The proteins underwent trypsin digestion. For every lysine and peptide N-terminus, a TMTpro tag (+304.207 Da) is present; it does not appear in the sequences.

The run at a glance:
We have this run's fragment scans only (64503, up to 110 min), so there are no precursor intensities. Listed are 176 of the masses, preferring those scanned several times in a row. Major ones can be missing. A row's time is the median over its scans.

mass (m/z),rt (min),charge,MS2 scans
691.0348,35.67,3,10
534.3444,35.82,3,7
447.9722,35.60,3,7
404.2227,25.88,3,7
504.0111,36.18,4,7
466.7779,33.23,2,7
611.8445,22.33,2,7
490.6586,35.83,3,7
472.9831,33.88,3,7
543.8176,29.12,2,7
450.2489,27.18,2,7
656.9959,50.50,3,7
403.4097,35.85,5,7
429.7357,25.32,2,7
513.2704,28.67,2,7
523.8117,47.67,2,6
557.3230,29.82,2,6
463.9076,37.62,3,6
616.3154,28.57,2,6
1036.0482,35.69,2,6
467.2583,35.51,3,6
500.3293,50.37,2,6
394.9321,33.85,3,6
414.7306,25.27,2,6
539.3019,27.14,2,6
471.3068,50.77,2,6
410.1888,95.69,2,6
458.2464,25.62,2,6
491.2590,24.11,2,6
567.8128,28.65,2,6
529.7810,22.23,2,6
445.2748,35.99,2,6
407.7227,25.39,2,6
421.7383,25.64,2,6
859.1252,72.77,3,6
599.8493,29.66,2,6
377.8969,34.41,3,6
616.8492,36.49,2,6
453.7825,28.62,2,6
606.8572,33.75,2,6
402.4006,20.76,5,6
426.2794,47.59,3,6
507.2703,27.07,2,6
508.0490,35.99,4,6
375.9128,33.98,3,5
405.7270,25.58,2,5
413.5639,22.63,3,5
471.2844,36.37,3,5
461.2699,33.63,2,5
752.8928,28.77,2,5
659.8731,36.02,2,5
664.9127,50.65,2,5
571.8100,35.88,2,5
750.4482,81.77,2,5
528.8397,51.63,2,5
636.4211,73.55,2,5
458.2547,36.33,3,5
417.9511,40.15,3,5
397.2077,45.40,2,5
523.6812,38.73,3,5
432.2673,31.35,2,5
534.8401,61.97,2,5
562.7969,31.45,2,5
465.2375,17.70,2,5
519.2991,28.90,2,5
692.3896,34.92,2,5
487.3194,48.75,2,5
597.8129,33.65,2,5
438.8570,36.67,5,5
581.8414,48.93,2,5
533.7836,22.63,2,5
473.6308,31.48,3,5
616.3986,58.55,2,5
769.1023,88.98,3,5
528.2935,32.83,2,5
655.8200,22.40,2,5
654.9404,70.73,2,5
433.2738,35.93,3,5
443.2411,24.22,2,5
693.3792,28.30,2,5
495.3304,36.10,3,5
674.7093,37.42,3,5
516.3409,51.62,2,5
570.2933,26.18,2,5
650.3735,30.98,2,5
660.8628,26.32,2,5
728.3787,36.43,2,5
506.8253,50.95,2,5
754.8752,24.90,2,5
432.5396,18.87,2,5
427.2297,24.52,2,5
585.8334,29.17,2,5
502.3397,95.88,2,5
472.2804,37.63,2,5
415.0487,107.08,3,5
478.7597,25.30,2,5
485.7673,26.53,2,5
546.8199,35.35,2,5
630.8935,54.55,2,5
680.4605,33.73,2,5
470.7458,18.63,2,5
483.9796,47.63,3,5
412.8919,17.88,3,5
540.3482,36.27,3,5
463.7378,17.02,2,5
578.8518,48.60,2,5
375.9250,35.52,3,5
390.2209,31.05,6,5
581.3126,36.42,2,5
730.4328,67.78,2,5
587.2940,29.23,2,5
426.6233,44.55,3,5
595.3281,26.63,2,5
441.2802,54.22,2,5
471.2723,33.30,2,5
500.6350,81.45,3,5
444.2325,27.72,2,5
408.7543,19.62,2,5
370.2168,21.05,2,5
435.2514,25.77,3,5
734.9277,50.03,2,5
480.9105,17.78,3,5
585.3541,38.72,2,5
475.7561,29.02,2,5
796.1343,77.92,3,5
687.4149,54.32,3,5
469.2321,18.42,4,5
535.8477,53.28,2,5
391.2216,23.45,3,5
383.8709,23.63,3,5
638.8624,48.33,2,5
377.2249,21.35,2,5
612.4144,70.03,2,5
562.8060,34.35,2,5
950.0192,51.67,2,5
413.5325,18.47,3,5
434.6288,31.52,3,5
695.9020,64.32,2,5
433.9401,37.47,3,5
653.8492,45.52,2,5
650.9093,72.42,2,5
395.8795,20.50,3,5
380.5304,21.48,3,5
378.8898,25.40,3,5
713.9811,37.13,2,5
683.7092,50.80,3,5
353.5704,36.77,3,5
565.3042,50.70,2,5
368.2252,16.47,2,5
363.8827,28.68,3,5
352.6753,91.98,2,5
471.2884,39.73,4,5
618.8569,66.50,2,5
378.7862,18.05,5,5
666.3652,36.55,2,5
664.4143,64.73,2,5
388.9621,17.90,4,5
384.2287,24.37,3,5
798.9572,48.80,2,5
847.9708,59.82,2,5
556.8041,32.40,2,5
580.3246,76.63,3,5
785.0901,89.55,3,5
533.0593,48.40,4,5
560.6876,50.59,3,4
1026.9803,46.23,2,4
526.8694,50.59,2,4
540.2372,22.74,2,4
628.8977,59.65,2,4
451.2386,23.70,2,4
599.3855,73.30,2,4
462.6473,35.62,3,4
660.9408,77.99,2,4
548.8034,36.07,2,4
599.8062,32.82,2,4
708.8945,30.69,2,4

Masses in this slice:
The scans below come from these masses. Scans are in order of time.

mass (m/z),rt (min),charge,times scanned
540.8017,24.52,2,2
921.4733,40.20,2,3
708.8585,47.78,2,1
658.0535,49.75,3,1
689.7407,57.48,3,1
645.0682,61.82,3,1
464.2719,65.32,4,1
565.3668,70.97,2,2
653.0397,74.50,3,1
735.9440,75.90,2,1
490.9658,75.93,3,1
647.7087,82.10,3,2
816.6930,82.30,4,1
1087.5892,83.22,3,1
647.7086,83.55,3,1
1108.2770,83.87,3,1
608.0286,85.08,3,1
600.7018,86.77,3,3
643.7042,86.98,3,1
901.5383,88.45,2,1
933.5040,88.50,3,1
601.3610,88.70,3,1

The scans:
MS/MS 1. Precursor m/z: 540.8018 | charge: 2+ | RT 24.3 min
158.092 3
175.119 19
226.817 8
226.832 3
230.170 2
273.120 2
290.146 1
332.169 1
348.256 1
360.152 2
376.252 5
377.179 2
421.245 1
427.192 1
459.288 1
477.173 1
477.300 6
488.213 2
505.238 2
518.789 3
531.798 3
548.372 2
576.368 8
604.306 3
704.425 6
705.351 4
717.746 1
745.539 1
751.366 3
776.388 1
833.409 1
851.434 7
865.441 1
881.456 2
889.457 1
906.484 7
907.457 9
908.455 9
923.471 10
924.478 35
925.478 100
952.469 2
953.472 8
Peaks accounted for: 175.12 [y1+], 290.15 [y2+], 377.18 [y3+], 505.24 [y4+], 604.31 [y5+], 705.35 [y6+], 376.25 [b1+], 477.30 [b2+], 576.37 [b3+], 704.43 [b4+], 906.48 [b6+], 158.09 [y1-NH3+], 273.12 [y2-NH3+], 360.15 [y3-NH3+], 488.21 [y4-NH3+], 459.29 [b2-H2O+], 889.46 [b6-NH3+], 348.26 [a1+], 548.37 [a3+], 531.80 [precursor-H2O++]
Match: ATVQSDR, 0.99

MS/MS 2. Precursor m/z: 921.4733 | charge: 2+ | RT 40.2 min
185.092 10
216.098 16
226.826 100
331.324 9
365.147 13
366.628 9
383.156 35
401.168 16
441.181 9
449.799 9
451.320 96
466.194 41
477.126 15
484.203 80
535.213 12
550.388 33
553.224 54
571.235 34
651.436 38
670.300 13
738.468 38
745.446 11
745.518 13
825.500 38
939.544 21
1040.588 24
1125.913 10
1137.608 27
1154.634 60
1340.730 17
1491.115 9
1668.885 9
Peaks accounted for: no assignments
Match: none found

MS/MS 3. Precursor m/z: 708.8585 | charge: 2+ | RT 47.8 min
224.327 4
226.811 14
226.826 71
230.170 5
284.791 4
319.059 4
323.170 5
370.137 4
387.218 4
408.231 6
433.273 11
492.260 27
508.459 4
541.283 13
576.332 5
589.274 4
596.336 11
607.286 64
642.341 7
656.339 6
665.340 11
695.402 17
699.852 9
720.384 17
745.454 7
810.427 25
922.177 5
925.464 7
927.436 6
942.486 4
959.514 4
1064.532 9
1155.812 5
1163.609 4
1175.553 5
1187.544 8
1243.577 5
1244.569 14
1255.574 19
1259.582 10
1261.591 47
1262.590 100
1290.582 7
Peaks accounted for: 492.26 [y4+], 607.29 [y5+], 433.27 [b1+], 596.34 [b2+], 695.40 [b3+], 810.43 [b4+], 925.46 [b5+], 541.28 [b6++], 656.34 [b8++], 589.27 [y5-H2O+], 1064.53 [b6-NH3+], 1163.61 [b7-NH3+], 699.85 [precursor-H2O++], 387.22 [int. RVM]
Match: QYVDDRVMS, 0.99

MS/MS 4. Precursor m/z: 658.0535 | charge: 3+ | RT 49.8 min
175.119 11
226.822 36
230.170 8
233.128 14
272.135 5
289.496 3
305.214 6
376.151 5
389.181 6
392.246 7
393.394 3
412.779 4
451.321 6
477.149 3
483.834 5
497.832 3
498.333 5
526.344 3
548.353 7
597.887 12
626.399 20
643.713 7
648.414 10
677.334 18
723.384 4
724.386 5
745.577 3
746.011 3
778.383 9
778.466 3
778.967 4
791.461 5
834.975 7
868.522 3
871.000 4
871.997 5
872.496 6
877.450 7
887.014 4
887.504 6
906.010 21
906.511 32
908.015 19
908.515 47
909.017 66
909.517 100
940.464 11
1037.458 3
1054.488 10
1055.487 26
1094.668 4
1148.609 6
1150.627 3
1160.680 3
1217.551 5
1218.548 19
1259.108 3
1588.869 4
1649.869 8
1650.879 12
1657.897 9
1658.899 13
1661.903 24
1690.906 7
Peaks accounted for: 175.12 [y1+], 677.33 [y5+], 778.38 [y6+], 877.45 [y7+], 1148.61 [y10+], 392.25 [b1+], 412.78 [b2++], 497.83 [b4++], 548.35 [b5++], 597.89 [b6++], 648.41 [b7++], 778.47 [b9++], 272.14 [y2-NH3+], 305.21 [cleaved tag], 778.97 [b9++ isotope]
Match: SKGLTVTPYQNR, 0.90

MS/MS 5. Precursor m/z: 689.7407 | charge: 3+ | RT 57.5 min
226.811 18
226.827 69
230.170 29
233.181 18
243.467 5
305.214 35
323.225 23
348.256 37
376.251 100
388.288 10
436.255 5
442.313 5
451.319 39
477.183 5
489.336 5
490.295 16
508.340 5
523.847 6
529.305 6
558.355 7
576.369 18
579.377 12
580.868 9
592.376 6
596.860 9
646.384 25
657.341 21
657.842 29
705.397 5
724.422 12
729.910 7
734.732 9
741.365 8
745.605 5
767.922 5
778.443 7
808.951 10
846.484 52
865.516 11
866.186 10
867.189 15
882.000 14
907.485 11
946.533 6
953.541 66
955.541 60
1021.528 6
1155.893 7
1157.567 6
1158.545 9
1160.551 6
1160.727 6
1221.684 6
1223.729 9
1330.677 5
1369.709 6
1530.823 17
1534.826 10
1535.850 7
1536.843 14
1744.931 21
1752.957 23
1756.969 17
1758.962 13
Peaks accounted for: 451.32 [y1+], 442.31 [y2++], 523.85 [y3++], 1160.73 [y4+], 580.87 [y4++], 724.42 [y7++], 846.48 [y9++], 376.25 [b1+], 778.44 [b5+], 907.49 [b6+], 1021.53 [b7+], 808.95 [b9++], 348.26 [a1+], 592.38 [a3+], 305.21 [cleaved tag]
Match: APFSAENYKK, 0.99

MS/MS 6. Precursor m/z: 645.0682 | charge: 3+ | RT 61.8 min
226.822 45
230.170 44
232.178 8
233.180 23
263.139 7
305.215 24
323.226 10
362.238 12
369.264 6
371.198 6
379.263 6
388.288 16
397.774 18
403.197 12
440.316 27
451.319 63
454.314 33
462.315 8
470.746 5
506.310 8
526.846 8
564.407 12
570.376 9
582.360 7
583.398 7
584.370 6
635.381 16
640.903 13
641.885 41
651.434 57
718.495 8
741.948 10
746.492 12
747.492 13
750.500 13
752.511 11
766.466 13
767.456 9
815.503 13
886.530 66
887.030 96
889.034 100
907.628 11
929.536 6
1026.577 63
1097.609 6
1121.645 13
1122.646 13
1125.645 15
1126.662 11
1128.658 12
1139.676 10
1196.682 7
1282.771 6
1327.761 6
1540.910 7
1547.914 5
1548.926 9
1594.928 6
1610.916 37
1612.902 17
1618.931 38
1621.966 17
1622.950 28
Peaks accounted for: 451.32 [y1+], 564.41 [y2+], 651.43 [y3+], 766.47 [y4+], 929.54 [y5+], 1026.58 [y6+], 1139.68 [y7+], 362.24 [b1+], 397.77 [b2++], 907.63 [b3+], 454.31 [b3++], 584.37 [b5++], 1282.77 [b6+], 641.89 [b6++], 741.95 [b8++], 1121.65 [y7-H2O+], 1122.65 [y7-NH3+], 305.22 [cleaved tag]
Match: GKLPYDSLK, 0.99

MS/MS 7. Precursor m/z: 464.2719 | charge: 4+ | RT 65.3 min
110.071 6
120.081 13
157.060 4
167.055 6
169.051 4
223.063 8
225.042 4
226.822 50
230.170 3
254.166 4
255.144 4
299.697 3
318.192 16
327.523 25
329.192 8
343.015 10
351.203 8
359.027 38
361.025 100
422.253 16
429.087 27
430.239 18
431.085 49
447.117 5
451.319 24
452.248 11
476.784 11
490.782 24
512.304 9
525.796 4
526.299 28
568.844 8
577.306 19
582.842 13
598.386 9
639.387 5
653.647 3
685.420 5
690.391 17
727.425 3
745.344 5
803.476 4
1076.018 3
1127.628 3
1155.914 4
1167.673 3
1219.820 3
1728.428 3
Peaks accounted for: 329.19 [y3+], 430.24 [y4+], 577.31 [y5+], 690.39 [y6+], 803.48 [y7+], 422.25 [b5++], 490.78 [b6++], 327.52 [b6+++], 526.30 [b7++], 351.20 [b7+++], 582.84 [b8++], 639.39 [b9++], 255.14 [y2-NH3+], 110.07 [imm H], 120.08 [imm F]
Match: N[Deamidated]GRLPHALLFTGPR, 0.90

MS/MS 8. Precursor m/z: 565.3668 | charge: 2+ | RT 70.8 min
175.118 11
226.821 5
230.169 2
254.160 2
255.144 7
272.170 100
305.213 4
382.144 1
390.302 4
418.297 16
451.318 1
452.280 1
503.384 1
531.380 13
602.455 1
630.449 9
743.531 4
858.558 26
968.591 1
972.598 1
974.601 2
Peaks accounted for: 175.12 [y1+], 272.17 [y2+], 418.30 [b1+], 531.38 [b2+], 630.45 [b3+], 743.53 [b4+], 858.56 [b5+], 254.16 [y2-H2O+], 255.14 [y2-NH3+], 390.30 [a1+], 503.38 [a2+], 602.46 [a3+], 305.21 [cleaved tag]
Match: LIVIDPR, 0.98

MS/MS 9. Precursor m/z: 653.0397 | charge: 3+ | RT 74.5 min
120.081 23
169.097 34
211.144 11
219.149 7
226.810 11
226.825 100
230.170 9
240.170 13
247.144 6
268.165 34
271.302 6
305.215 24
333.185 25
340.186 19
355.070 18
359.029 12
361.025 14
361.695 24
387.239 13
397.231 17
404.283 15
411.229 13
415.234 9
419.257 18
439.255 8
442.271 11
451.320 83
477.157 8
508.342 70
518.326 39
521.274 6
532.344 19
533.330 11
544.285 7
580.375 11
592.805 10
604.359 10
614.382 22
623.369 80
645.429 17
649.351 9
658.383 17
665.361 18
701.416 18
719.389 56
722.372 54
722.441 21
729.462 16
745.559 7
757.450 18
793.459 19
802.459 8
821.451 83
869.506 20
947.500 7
Peaks accounted for: 451.32 [y1+], 508.34 [y2+], 623.37 [y3+], 722.44 [y4+], 869.51 [y5+], 419.26 [b1+], 518.33 [b2+], 665.36 [b3+], 821.45 [b5+], 658.38 [b4-CH4SO+], 757.45 [b5-CH4SO+], 793.46 [a5+], 169.10 [int. PA], 219.15 [int. VF-CO], 247.14 [int. VF], 268.17 [int. VPA], 415.23 [int. PAVF], 120.08 [imm F], 305.22 [cleaved tag]
Match: NVM[Oxidation]GVPAVFVN[Deamidated]GK, 0.99

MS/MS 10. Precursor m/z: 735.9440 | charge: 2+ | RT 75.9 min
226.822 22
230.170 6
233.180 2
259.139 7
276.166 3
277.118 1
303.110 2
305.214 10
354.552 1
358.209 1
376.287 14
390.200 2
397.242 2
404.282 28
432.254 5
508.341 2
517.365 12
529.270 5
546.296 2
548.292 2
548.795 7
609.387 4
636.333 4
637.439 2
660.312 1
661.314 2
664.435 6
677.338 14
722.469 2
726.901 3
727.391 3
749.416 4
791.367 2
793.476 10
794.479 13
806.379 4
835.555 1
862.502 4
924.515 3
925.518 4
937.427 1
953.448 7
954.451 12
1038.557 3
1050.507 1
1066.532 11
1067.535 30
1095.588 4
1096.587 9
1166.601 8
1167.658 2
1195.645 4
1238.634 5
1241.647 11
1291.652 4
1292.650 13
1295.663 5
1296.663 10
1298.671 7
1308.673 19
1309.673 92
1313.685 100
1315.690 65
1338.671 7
Peaks accounted for: 508.34 [y2+], 609.39 [y3+], 722.47 [y4+], 835.56 [y5+], 636.33 [b3+], 749.42 [b4+], 862.50 [b5+], 305.21 [cleaved tag]
Match: AMELLTGK, 0.90
Likely co-fragmented peptide: VLFEMNGVTR [z=2] - 276.17 [y2+], 432.25 [y4+], 517.37 [b2+], 546.30 [y5+], 664.44 [b3+], 677.34 [y6+], 793.48 [b4+], 806.38 [y7+], 924.52 [b5+], 953.45 [y8+], 1038.56 [b6+], 1066.53 [y9+]

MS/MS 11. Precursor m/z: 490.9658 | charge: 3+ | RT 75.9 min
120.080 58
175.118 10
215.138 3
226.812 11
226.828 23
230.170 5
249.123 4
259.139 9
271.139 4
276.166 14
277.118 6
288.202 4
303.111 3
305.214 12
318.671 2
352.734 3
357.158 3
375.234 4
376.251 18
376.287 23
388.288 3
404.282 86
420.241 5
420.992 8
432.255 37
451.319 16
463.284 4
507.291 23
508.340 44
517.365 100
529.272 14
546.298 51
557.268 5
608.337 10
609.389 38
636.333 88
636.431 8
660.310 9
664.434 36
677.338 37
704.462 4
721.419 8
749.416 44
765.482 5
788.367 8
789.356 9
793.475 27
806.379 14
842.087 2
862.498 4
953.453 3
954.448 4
The same neutral mass as scan 10, in a different charge state and at about the same time. Recurring here: scan 10's b3+, b4+, b5+, y2+ and y3+.
Peaks accounted for: 451.32 [y1+], 508.34 [y2+], 609.39 [y3+], 376.25 [b1+], 507.29 [b2+], 636.33 [b3+], 749.42 [b4+], 862.50 [b5+], 704.46 [y4-H2O+], 352.73 [y4-H2O++], 608.34 [a3+], 721.42 [a4+], 305.21 [cleaved tag]
Match: AMELLTGK, 0.99
Likely co-fragmented peptide: VLFEMNGVTR [z=3] - 175.12 [y1+], 276.17 [y2+], 375.23 [y3+], 432.26 [y4+], 517.37 [b2+], 546.30 [y5+], 664.43 [b3+], 677.34 [y6+], 793.48 [b4+], 806.38 [y7+], 953.45 [y8+]

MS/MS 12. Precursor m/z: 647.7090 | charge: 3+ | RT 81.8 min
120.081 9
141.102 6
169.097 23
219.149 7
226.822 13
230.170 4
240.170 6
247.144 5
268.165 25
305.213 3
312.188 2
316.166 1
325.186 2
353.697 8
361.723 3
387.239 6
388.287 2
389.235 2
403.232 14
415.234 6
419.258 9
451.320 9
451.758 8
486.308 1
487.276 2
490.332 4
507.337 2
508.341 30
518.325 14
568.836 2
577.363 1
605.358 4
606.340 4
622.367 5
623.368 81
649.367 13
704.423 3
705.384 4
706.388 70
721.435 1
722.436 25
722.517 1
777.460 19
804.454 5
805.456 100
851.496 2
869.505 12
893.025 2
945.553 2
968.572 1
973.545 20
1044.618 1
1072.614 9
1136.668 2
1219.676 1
Against scan 9, the neutral mass is about 15.99 Da lighter. The peaks in common include scan 9's b1+, b2+, y1+, y2+, y3+, y4+ and y5+. Moved by the same mass: that scan's b3+ to 649.37, b5+ to 805.46.
Peaks accounted for: 451.32 [y1+], 508.34 [y2+], 623.37 [y3+], 312.19 [y3++], 722.44 [y4+], 361.72 [y4++], 869.51 [y5+], 968.57 [y6+], 1136.67 [y8+], 568.84 [y8++], 419.26 [b1+], 518.33 [b2+], 649.37 [b3+], 706.39 [b4+], 805.46 [b5+], 973.55 [b7+], 1072.61 [b8+], 1219.68 [b9+], 605.36 [y3-H2O+], 606.34 [y3-NH3+], 704.42 [y4-H2O+], 490.33 [a2+], 777.46 [a5+], 945.55 [a7+], 1044.62 [a8+], 141.10 [int. PA-CO], 169.10 [int. PA], 219.15 [int. VF-CO], 247.14 [int. VF], 268.17 [int. VPA], 325.19 [int. GVPA], 415.23 [int. PAVF], 120.08 [imm F], 305.21 [cleaved tag]
Match: NVMGVPAVFVN[Deamidated]GK, 0.99

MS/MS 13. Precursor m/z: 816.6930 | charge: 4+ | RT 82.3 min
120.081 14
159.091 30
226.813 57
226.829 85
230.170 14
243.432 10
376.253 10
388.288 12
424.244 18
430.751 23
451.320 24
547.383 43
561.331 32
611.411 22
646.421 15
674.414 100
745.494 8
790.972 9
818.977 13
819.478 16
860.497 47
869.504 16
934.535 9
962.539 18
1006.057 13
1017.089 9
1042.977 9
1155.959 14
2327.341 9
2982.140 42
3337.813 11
Peaks accounted for: 451.32 [y1+], 547.38 [y4++], 611.41 [y5++], 818.98 [y9++], 869.50 [y10++], 962.54 [y12++], 1006.06 [y13++], 376.25 [b1+], 561.33 [b4+], 674.41 [b5+], 860.50 [b6+], 646.42 [a5+], 120.08 [imm F], 159.09 [imm W], 819.48 [y9++ isotope]
Match: AAGGLWFGWSGETGNEDQPLKK as its M+3 isotope, 0.99

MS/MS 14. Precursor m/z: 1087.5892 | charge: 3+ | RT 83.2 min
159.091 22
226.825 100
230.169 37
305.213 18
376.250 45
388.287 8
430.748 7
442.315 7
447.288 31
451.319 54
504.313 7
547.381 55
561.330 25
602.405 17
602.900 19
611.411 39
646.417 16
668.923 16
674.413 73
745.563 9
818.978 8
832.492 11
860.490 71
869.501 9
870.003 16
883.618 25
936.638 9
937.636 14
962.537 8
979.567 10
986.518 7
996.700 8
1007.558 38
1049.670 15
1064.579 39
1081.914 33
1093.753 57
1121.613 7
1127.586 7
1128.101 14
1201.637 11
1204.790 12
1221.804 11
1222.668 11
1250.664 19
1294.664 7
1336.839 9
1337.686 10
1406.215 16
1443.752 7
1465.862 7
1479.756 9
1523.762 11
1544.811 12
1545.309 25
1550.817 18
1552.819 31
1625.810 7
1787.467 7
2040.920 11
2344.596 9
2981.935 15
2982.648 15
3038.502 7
Peaks accounted for: 451.32 [y1+], 883.62 [y2+], 442.32 [y2++], 996.70 [y3+], 1093.75 [y4+], 547.38 [y4++], 1221.80 [y5+], 611.41 [y5++], 1336.84 [y6+], 668.92 [y6++], 818.98 [y9++], 869.50 [y10++], 962.54 [y12++], 1127.59 [y15++], 376.25 [b1+], 447.29 [b2+], 504.31 [b3+], 561.33 [b4+], 674.41 [b5+], 860.49 [b6+], 1007.56 [b7+], 1064.58 [b8+], 1250.66 [b9+], 1337.69 [b10+], 1523.76 [b12+], 1204.79 [y5-NH3+], 602.90 [y5-NH3++], 646.42 [a5+], 832.49 [a6+], 979.57 [a7+], 1222.67 [a9+], 1081.91 [precursor-NH3+++], 159.09 [imm W], 305.21 [cleaved tag], 870.00 [y10++ isotope]
Match: AAGGLWFGWSGETGNEDQPLKK, 0.99

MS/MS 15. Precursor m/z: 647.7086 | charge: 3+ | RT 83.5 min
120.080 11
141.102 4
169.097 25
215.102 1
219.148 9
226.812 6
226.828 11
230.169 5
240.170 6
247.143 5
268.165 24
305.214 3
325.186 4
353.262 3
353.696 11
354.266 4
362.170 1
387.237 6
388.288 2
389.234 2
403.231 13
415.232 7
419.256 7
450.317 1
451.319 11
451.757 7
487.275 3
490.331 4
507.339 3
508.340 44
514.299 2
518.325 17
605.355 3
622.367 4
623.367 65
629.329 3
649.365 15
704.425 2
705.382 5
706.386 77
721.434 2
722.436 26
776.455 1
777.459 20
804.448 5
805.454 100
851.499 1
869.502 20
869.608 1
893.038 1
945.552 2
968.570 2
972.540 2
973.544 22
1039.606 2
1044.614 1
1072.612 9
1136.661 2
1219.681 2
The same precursor as scan 12, but 2 min later. Shared peaks include that scan's b9+, y1+, y2+, y3+, y4+, y5+, y6+ and y8+.
Peaks accounted for: 451.32 [y1+], 508.34 [y2+], 623.37 [y3+], 722.44 [y4+], 869.50 [y5+], 968.57 [y6+], 1039.61 [y7+], 1136.66 [y8+], 419.26 [b1+], 518.33 [b2+], 649.37 [b3+], 706.39 [b4+], 805.45 [b5+], 973.54 [b7+], 1072.61 [b8+], 1219.68 [b9+], 605.36 [y3-H2O+], 704.43 [y4-H2O+], 490.33 [a2+], 777.46 [a5+], 945.55 [a7+], 1044.61 [a8+], 141.10 [int. PA-CO], 169.10 [int. PA], 215.10 [int. VN[Deamidated]], 219.15 [int. VF-CO], 247.14 [int. VF], 268.17 [int. VPA], 325.19 [int. GVPA], 362.17 [int. FVN[Deamidated]], 415.23 [int. PAVF], 514.30 [int. PAVFV], 629.33 [int. PAVFVN[Deamidated]], 120.08 [imm F], 305.21 [cleaved tag]
Match: NVMGVPAVFVN[Deamidated]GK, 0.99

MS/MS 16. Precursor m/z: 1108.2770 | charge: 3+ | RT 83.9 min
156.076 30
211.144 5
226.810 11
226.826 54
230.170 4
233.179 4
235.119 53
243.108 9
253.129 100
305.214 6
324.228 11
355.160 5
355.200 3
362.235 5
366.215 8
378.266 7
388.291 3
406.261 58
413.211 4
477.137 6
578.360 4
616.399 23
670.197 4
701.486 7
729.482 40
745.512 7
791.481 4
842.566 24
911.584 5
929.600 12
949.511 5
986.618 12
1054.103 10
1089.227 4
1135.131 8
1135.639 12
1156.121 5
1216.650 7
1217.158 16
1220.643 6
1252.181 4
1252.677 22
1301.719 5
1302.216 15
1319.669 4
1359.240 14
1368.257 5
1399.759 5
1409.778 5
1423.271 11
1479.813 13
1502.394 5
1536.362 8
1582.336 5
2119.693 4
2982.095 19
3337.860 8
Peaks accounted for: 156.08 [y1+], 253.13 [y2+], 366.22 [y3+], 406.26 [b1+], 616.40 [b3+], 729.48 [b4+], 842.57 [b5+], 929.60 [b6+], 986.62 [b7+], 1135.13 [b16++], 1252.18 [b18++], 1301.72 [b19++], 235.12 [y2-H2O+], 911.58 [b6-H2O+], 378.27 [a1+], 701.49 [a4+], 211.14 [int. PL], 243.11 [int. NQ], 324.23 [int. PLI], 355.16 [int. GPAE], 355.20 [int. ISGP], 413.21 [int. AVNQ], 305.21 [cleaved tag], 1135.64 [b16++ isotope]
Match: TPLIISGPAESSTDKYYAVNQIIPH, 0.99

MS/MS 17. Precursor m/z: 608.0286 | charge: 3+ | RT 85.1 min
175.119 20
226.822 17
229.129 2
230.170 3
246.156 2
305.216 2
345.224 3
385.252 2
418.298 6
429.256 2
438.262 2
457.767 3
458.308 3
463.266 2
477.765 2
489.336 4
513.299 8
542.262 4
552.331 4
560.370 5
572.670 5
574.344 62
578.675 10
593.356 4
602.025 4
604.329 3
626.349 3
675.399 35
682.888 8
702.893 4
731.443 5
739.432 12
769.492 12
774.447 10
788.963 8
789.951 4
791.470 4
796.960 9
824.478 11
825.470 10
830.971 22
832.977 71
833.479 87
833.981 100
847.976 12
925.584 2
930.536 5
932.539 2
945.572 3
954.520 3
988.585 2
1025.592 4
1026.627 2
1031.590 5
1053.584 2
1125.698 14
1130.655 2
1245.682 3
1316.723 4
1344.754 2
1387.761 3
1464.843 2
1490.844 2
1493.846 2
Peaks accounted for: 175.12 [y1+], 246.16 [y2+], 345.22 [y3+], 458.31 [y4+], 769.49 [y7+], 385.25 [y7++], 925.58 [y9+], 1026.63 [y10+], 1125.70 [y11+], 702.89 [y14++], 418.30 [b1+], 489.34 [b2+], 560.37 [b3+], 954.52 [b7+], 1053.58 [b8+], 229.13 [y2-NH3+], 1245.68 [y12-NH3+], 1316.72 [y13-NH3+], 1387.76 [y14-NH3+], 1025.59 [a8+], 602.03 [precursor-H2O+++], 305.22 [cleaved tag]
Match: LAADVTGVPTLLVAR and a sodium ion in place of a proton (+21.982 Da), position not fixed by the fragments, 0.40

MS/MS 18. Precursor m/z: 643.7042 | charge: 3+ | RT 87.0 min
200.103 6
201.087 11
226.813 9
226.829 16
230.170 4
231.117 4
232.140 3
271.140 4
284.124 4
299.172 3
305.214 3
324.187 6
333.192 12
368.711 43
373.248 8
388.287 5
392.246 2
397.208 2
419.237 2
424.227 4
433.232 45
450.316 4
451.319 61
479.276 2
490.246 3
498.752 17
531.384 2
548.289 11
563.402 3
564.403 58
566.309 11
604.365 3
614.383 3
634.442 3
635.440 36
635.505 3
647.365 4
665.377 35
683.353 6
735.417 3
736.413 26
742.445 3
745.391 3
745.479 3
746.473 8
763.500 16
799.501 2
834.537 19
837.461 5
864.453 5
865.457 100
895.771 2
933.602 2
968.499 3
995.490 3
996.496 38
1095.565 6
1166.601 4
Peaks accounted for: 451.32 [y1+], 564.40 [y2+], 635.44 [y3+], 763.50 [y4+], 834.54 [y5+], 933.60 [y6+], 392.25 [b1+], 479.28 [b2+], 566.31 [b3+], 665.38 [b4+], 736.41 [b5+], 865.46 [b6+], 996.50 [b7+], 1095.57 [b8+], 1166.60 [b9+], 746.47 [y4-NH3+], 647.37 [b4-H2O+], 837.46 [a6+], 968.50 [a7+], 200.10 [int. AQ], 201.09 [int. AE], 231.12 [int. MV], 271.14 [int. AQA], 299.17 [int. VAQ], 305.21 [cleaved tag]
Match: SSSVAEMVAQALK, 0.99

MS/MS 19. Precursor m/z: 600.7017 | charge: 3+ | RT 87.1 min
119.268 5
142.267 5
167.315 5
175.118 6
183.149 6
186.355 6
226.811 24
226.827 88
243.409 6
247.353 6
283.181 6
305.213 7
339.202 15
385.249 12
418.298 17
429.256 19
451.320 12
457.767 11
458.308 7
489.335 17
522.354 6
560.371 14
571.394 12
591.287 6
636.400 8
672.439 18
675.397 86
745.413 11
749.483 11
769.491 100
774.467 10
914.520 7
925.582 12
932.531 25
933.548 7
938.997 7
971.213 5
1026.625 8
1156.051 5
Peaks accounted for: 175.12 [y1+], 458.31 [y4+], 571.39 [y5+], 672.44 [y6+], 769.49 [y7+], 385.25 [y7++], 925.58 [y9+], 1026.63 [y10+], 418.30 [b1+], 489.34 [b2+], 560.37 [b3+], 675.40 [b4+], 774.47 [b5+], 932.53 [b7+], 914.52 [b7-H2O+], 305.21 [cleaved tag]
Match: LAADVTGVPTLLVAR, 0.99

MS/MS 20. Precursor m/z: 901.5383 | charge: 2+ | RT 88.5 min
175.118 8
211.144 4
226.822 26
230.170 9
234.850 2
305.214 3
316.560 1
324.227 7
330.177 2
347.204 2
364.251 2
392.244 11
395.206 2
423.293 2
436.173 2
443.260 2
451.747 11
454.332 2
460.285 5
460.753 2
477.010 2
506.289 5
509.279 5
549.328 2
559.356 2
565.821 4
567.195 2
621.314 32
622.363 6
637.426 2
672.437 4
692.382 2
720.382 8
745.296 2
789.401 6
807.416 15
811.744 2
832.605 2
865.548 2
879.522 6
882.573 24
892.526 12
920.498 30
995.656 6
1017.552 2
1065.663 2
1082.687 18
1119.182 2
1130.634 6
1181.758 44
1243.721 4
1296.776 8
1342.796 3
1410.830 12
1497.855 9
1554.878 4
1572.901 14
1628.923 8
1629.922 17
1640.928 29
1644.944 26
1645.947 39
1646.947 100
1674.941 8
Peaks accounted for: 175.12 [y1+], 347.20 [y3+], 460.29 [y4+], 559.36 [y5+], 672.44 [y6+], 882.57 [y8+], 995.66 [y9+], 1082.69 [y10+], 1181.76 [y11+], 1296.78 [y12+], 1410.83 [y13+], 392.24 [b1+], 506.29 [b2+], 621.31 [b3+], 720.38 [b4+], 807.42 [b5+], 920.50 [b6+], 1017.55 [b7+], 1130.63 [b8+], 1243.72 [b9+], 1342.80 [b10+], 330.18 [y3-NH3+], 443.26 [y4-NH3+], 865.55 [y8-NH3+], 1065.66 [y10-NH3+], 789.40 [b5-H2O+], 364.25 [a1+], 892.53 [precursor-H2O++], 211.14 [int. LP], 324.23 [int. LPI], 423.29 [int. PILV], 637.43 [int. PILVLT], 305.21 [cleaved tag]
Match: SNDVSLPILVLTAR, 0.99

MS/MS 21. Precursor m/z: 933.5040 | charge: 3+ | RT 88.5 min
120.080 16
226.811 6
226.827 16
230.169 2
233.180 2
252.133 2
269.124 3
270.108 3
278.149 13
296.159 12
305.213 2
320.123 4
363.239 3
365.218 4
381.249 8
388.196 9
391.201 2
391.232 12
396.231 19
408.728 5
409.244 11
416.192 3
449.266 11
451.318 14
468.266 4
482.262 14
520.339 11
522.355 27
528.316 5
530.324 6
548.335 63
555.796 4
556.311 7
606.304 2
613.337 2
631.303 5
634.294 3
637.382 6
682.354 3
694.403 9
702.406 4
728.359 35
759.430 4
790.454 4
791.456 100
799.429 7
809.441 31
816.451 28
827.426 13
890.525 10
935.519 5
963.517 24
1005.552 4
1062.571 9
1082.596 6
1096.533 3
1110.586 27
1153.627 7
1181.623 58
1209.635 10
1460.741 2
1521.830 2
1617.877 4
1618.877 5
Peaks accounted for: 451.32 [y1+], 522.36 [y2+], 637.38 [y3+], 694.40 [y4+], 791.46 [y5+], 396.23 [y5++], 890.53 [y6+], 1005.55 [y7+], 1062.57 [y8+], 1209.64 [y9+], 1617.88 [y13+], 809.44 [y13++], 449.27 [b2+], 548.34 [b3+], 702.41 [b5+], 759.43 [b6+], 816.45 [b7+], 963.52 [b8+], 1110.59 [b9+], 1181.62 [b10+], 530.32 [b3-H2O+], 520.34 [a3+], 935.52 [a8+], 1082.60 [a9+], 1153.63 [a10+], 269.12 [int. PGGG], 270.11 [int. PGD], 278.15 [int. PPT-H2O], 296.16 [int. PPT], 320.12 [int. FGD], 409.24 [int. PPTI], 416.19 [int. PGGGF], 556.31 [int. PPTIF], 631.30 [int. PTIFGD], 120.08 [imm F], 305.21 [cleaved tag], 1618.88 [y13+ isotope]
Match: GSVPGGGFFAPPTIFGDVPGDAK, 0.99

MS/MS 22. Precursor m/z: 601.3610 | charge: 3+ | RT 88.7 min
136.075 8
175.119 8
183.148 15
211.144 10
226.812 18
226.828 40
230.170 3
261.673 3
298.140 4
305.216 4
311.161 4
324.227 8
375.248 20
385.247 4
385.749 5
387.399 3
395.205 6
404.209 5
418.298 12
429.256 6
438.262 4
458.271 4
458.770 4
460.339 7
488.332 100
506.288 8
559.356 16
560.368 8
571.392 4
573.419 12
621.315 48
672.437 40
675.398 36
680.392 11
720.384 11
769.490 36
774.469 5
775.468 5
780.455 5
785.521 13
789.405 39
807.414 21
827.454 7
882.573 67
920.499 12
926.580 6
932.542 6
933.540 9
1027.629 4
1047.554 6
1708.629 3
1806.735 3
Same neutral mass as scan 20, in a different charge state and at about the same time. Recurring here: that scan's b3+, b4+, b5+, b6+, y1+, y5+, y6+ and y8+.
Peaks accounted for: 175.12 [y1+], 559.36 [y5+], 672.44 [y6+], 785.52 [y7+], 882.57 [y8+], 506.29 [b2+], 621.32 [b3+], 720.38 [b4+], 807.41 [b5+], 920.50 [b6+], 789.41 [b5-H2O+], 324.23 [int. LPI], 385.25 [int. VLTA], 305.22 [cleaved tag]
Match: SNDVSLPILVLTAR, 0.99

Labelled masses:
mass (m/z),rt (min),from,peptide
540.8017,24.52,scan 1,ATVQSDR
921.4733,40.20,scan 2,unassigned
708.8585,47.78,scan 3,QYVDDRVMS
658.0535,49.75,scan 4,SKGLTVTPYQNR
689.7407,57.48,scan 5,APFSAENYKK
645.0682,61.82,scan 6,GKLPYDSLK
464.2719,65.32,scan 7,N[Deamidated]GRLPHALLFTGPR
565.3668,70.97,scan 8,LIVIDPR
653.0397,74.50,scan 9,NVM[Oxidation]GVPAVFVN[Deamidated]GK
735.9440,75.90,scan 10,AMELLTGK
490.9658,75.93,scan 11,AMELLTGK
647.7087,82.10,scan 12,NVMGVPAVFVN[Deamidated]GK
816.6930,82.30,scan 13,AAGGLWFGWSGETGNEDQPLKK as its M+3 isotope
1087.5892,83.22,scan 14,AAGGLWFGWSGETGNEDQPLKK
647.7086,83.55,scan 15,NVMGVPAVFVN[Deamidated]GK
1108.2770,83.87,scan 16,TPLIISGPAESSTDKYYAVNQIIPH
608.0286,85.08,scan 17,LAADVTGVPTLLVAR with a sodium ion in place of a proton (+21.982 Da); the site is not settled (only a guess)
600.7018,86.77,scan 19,LAADVTGVPTLLVAR
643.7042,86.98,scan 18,SSSVAEMVAQALK
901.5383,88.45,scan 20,SNDVSLPILVLTAR
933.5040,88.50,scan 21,GSVPGGGFFAPPTIFGDVPGDAK
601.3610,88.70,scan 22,SNDVSLPILVLTAR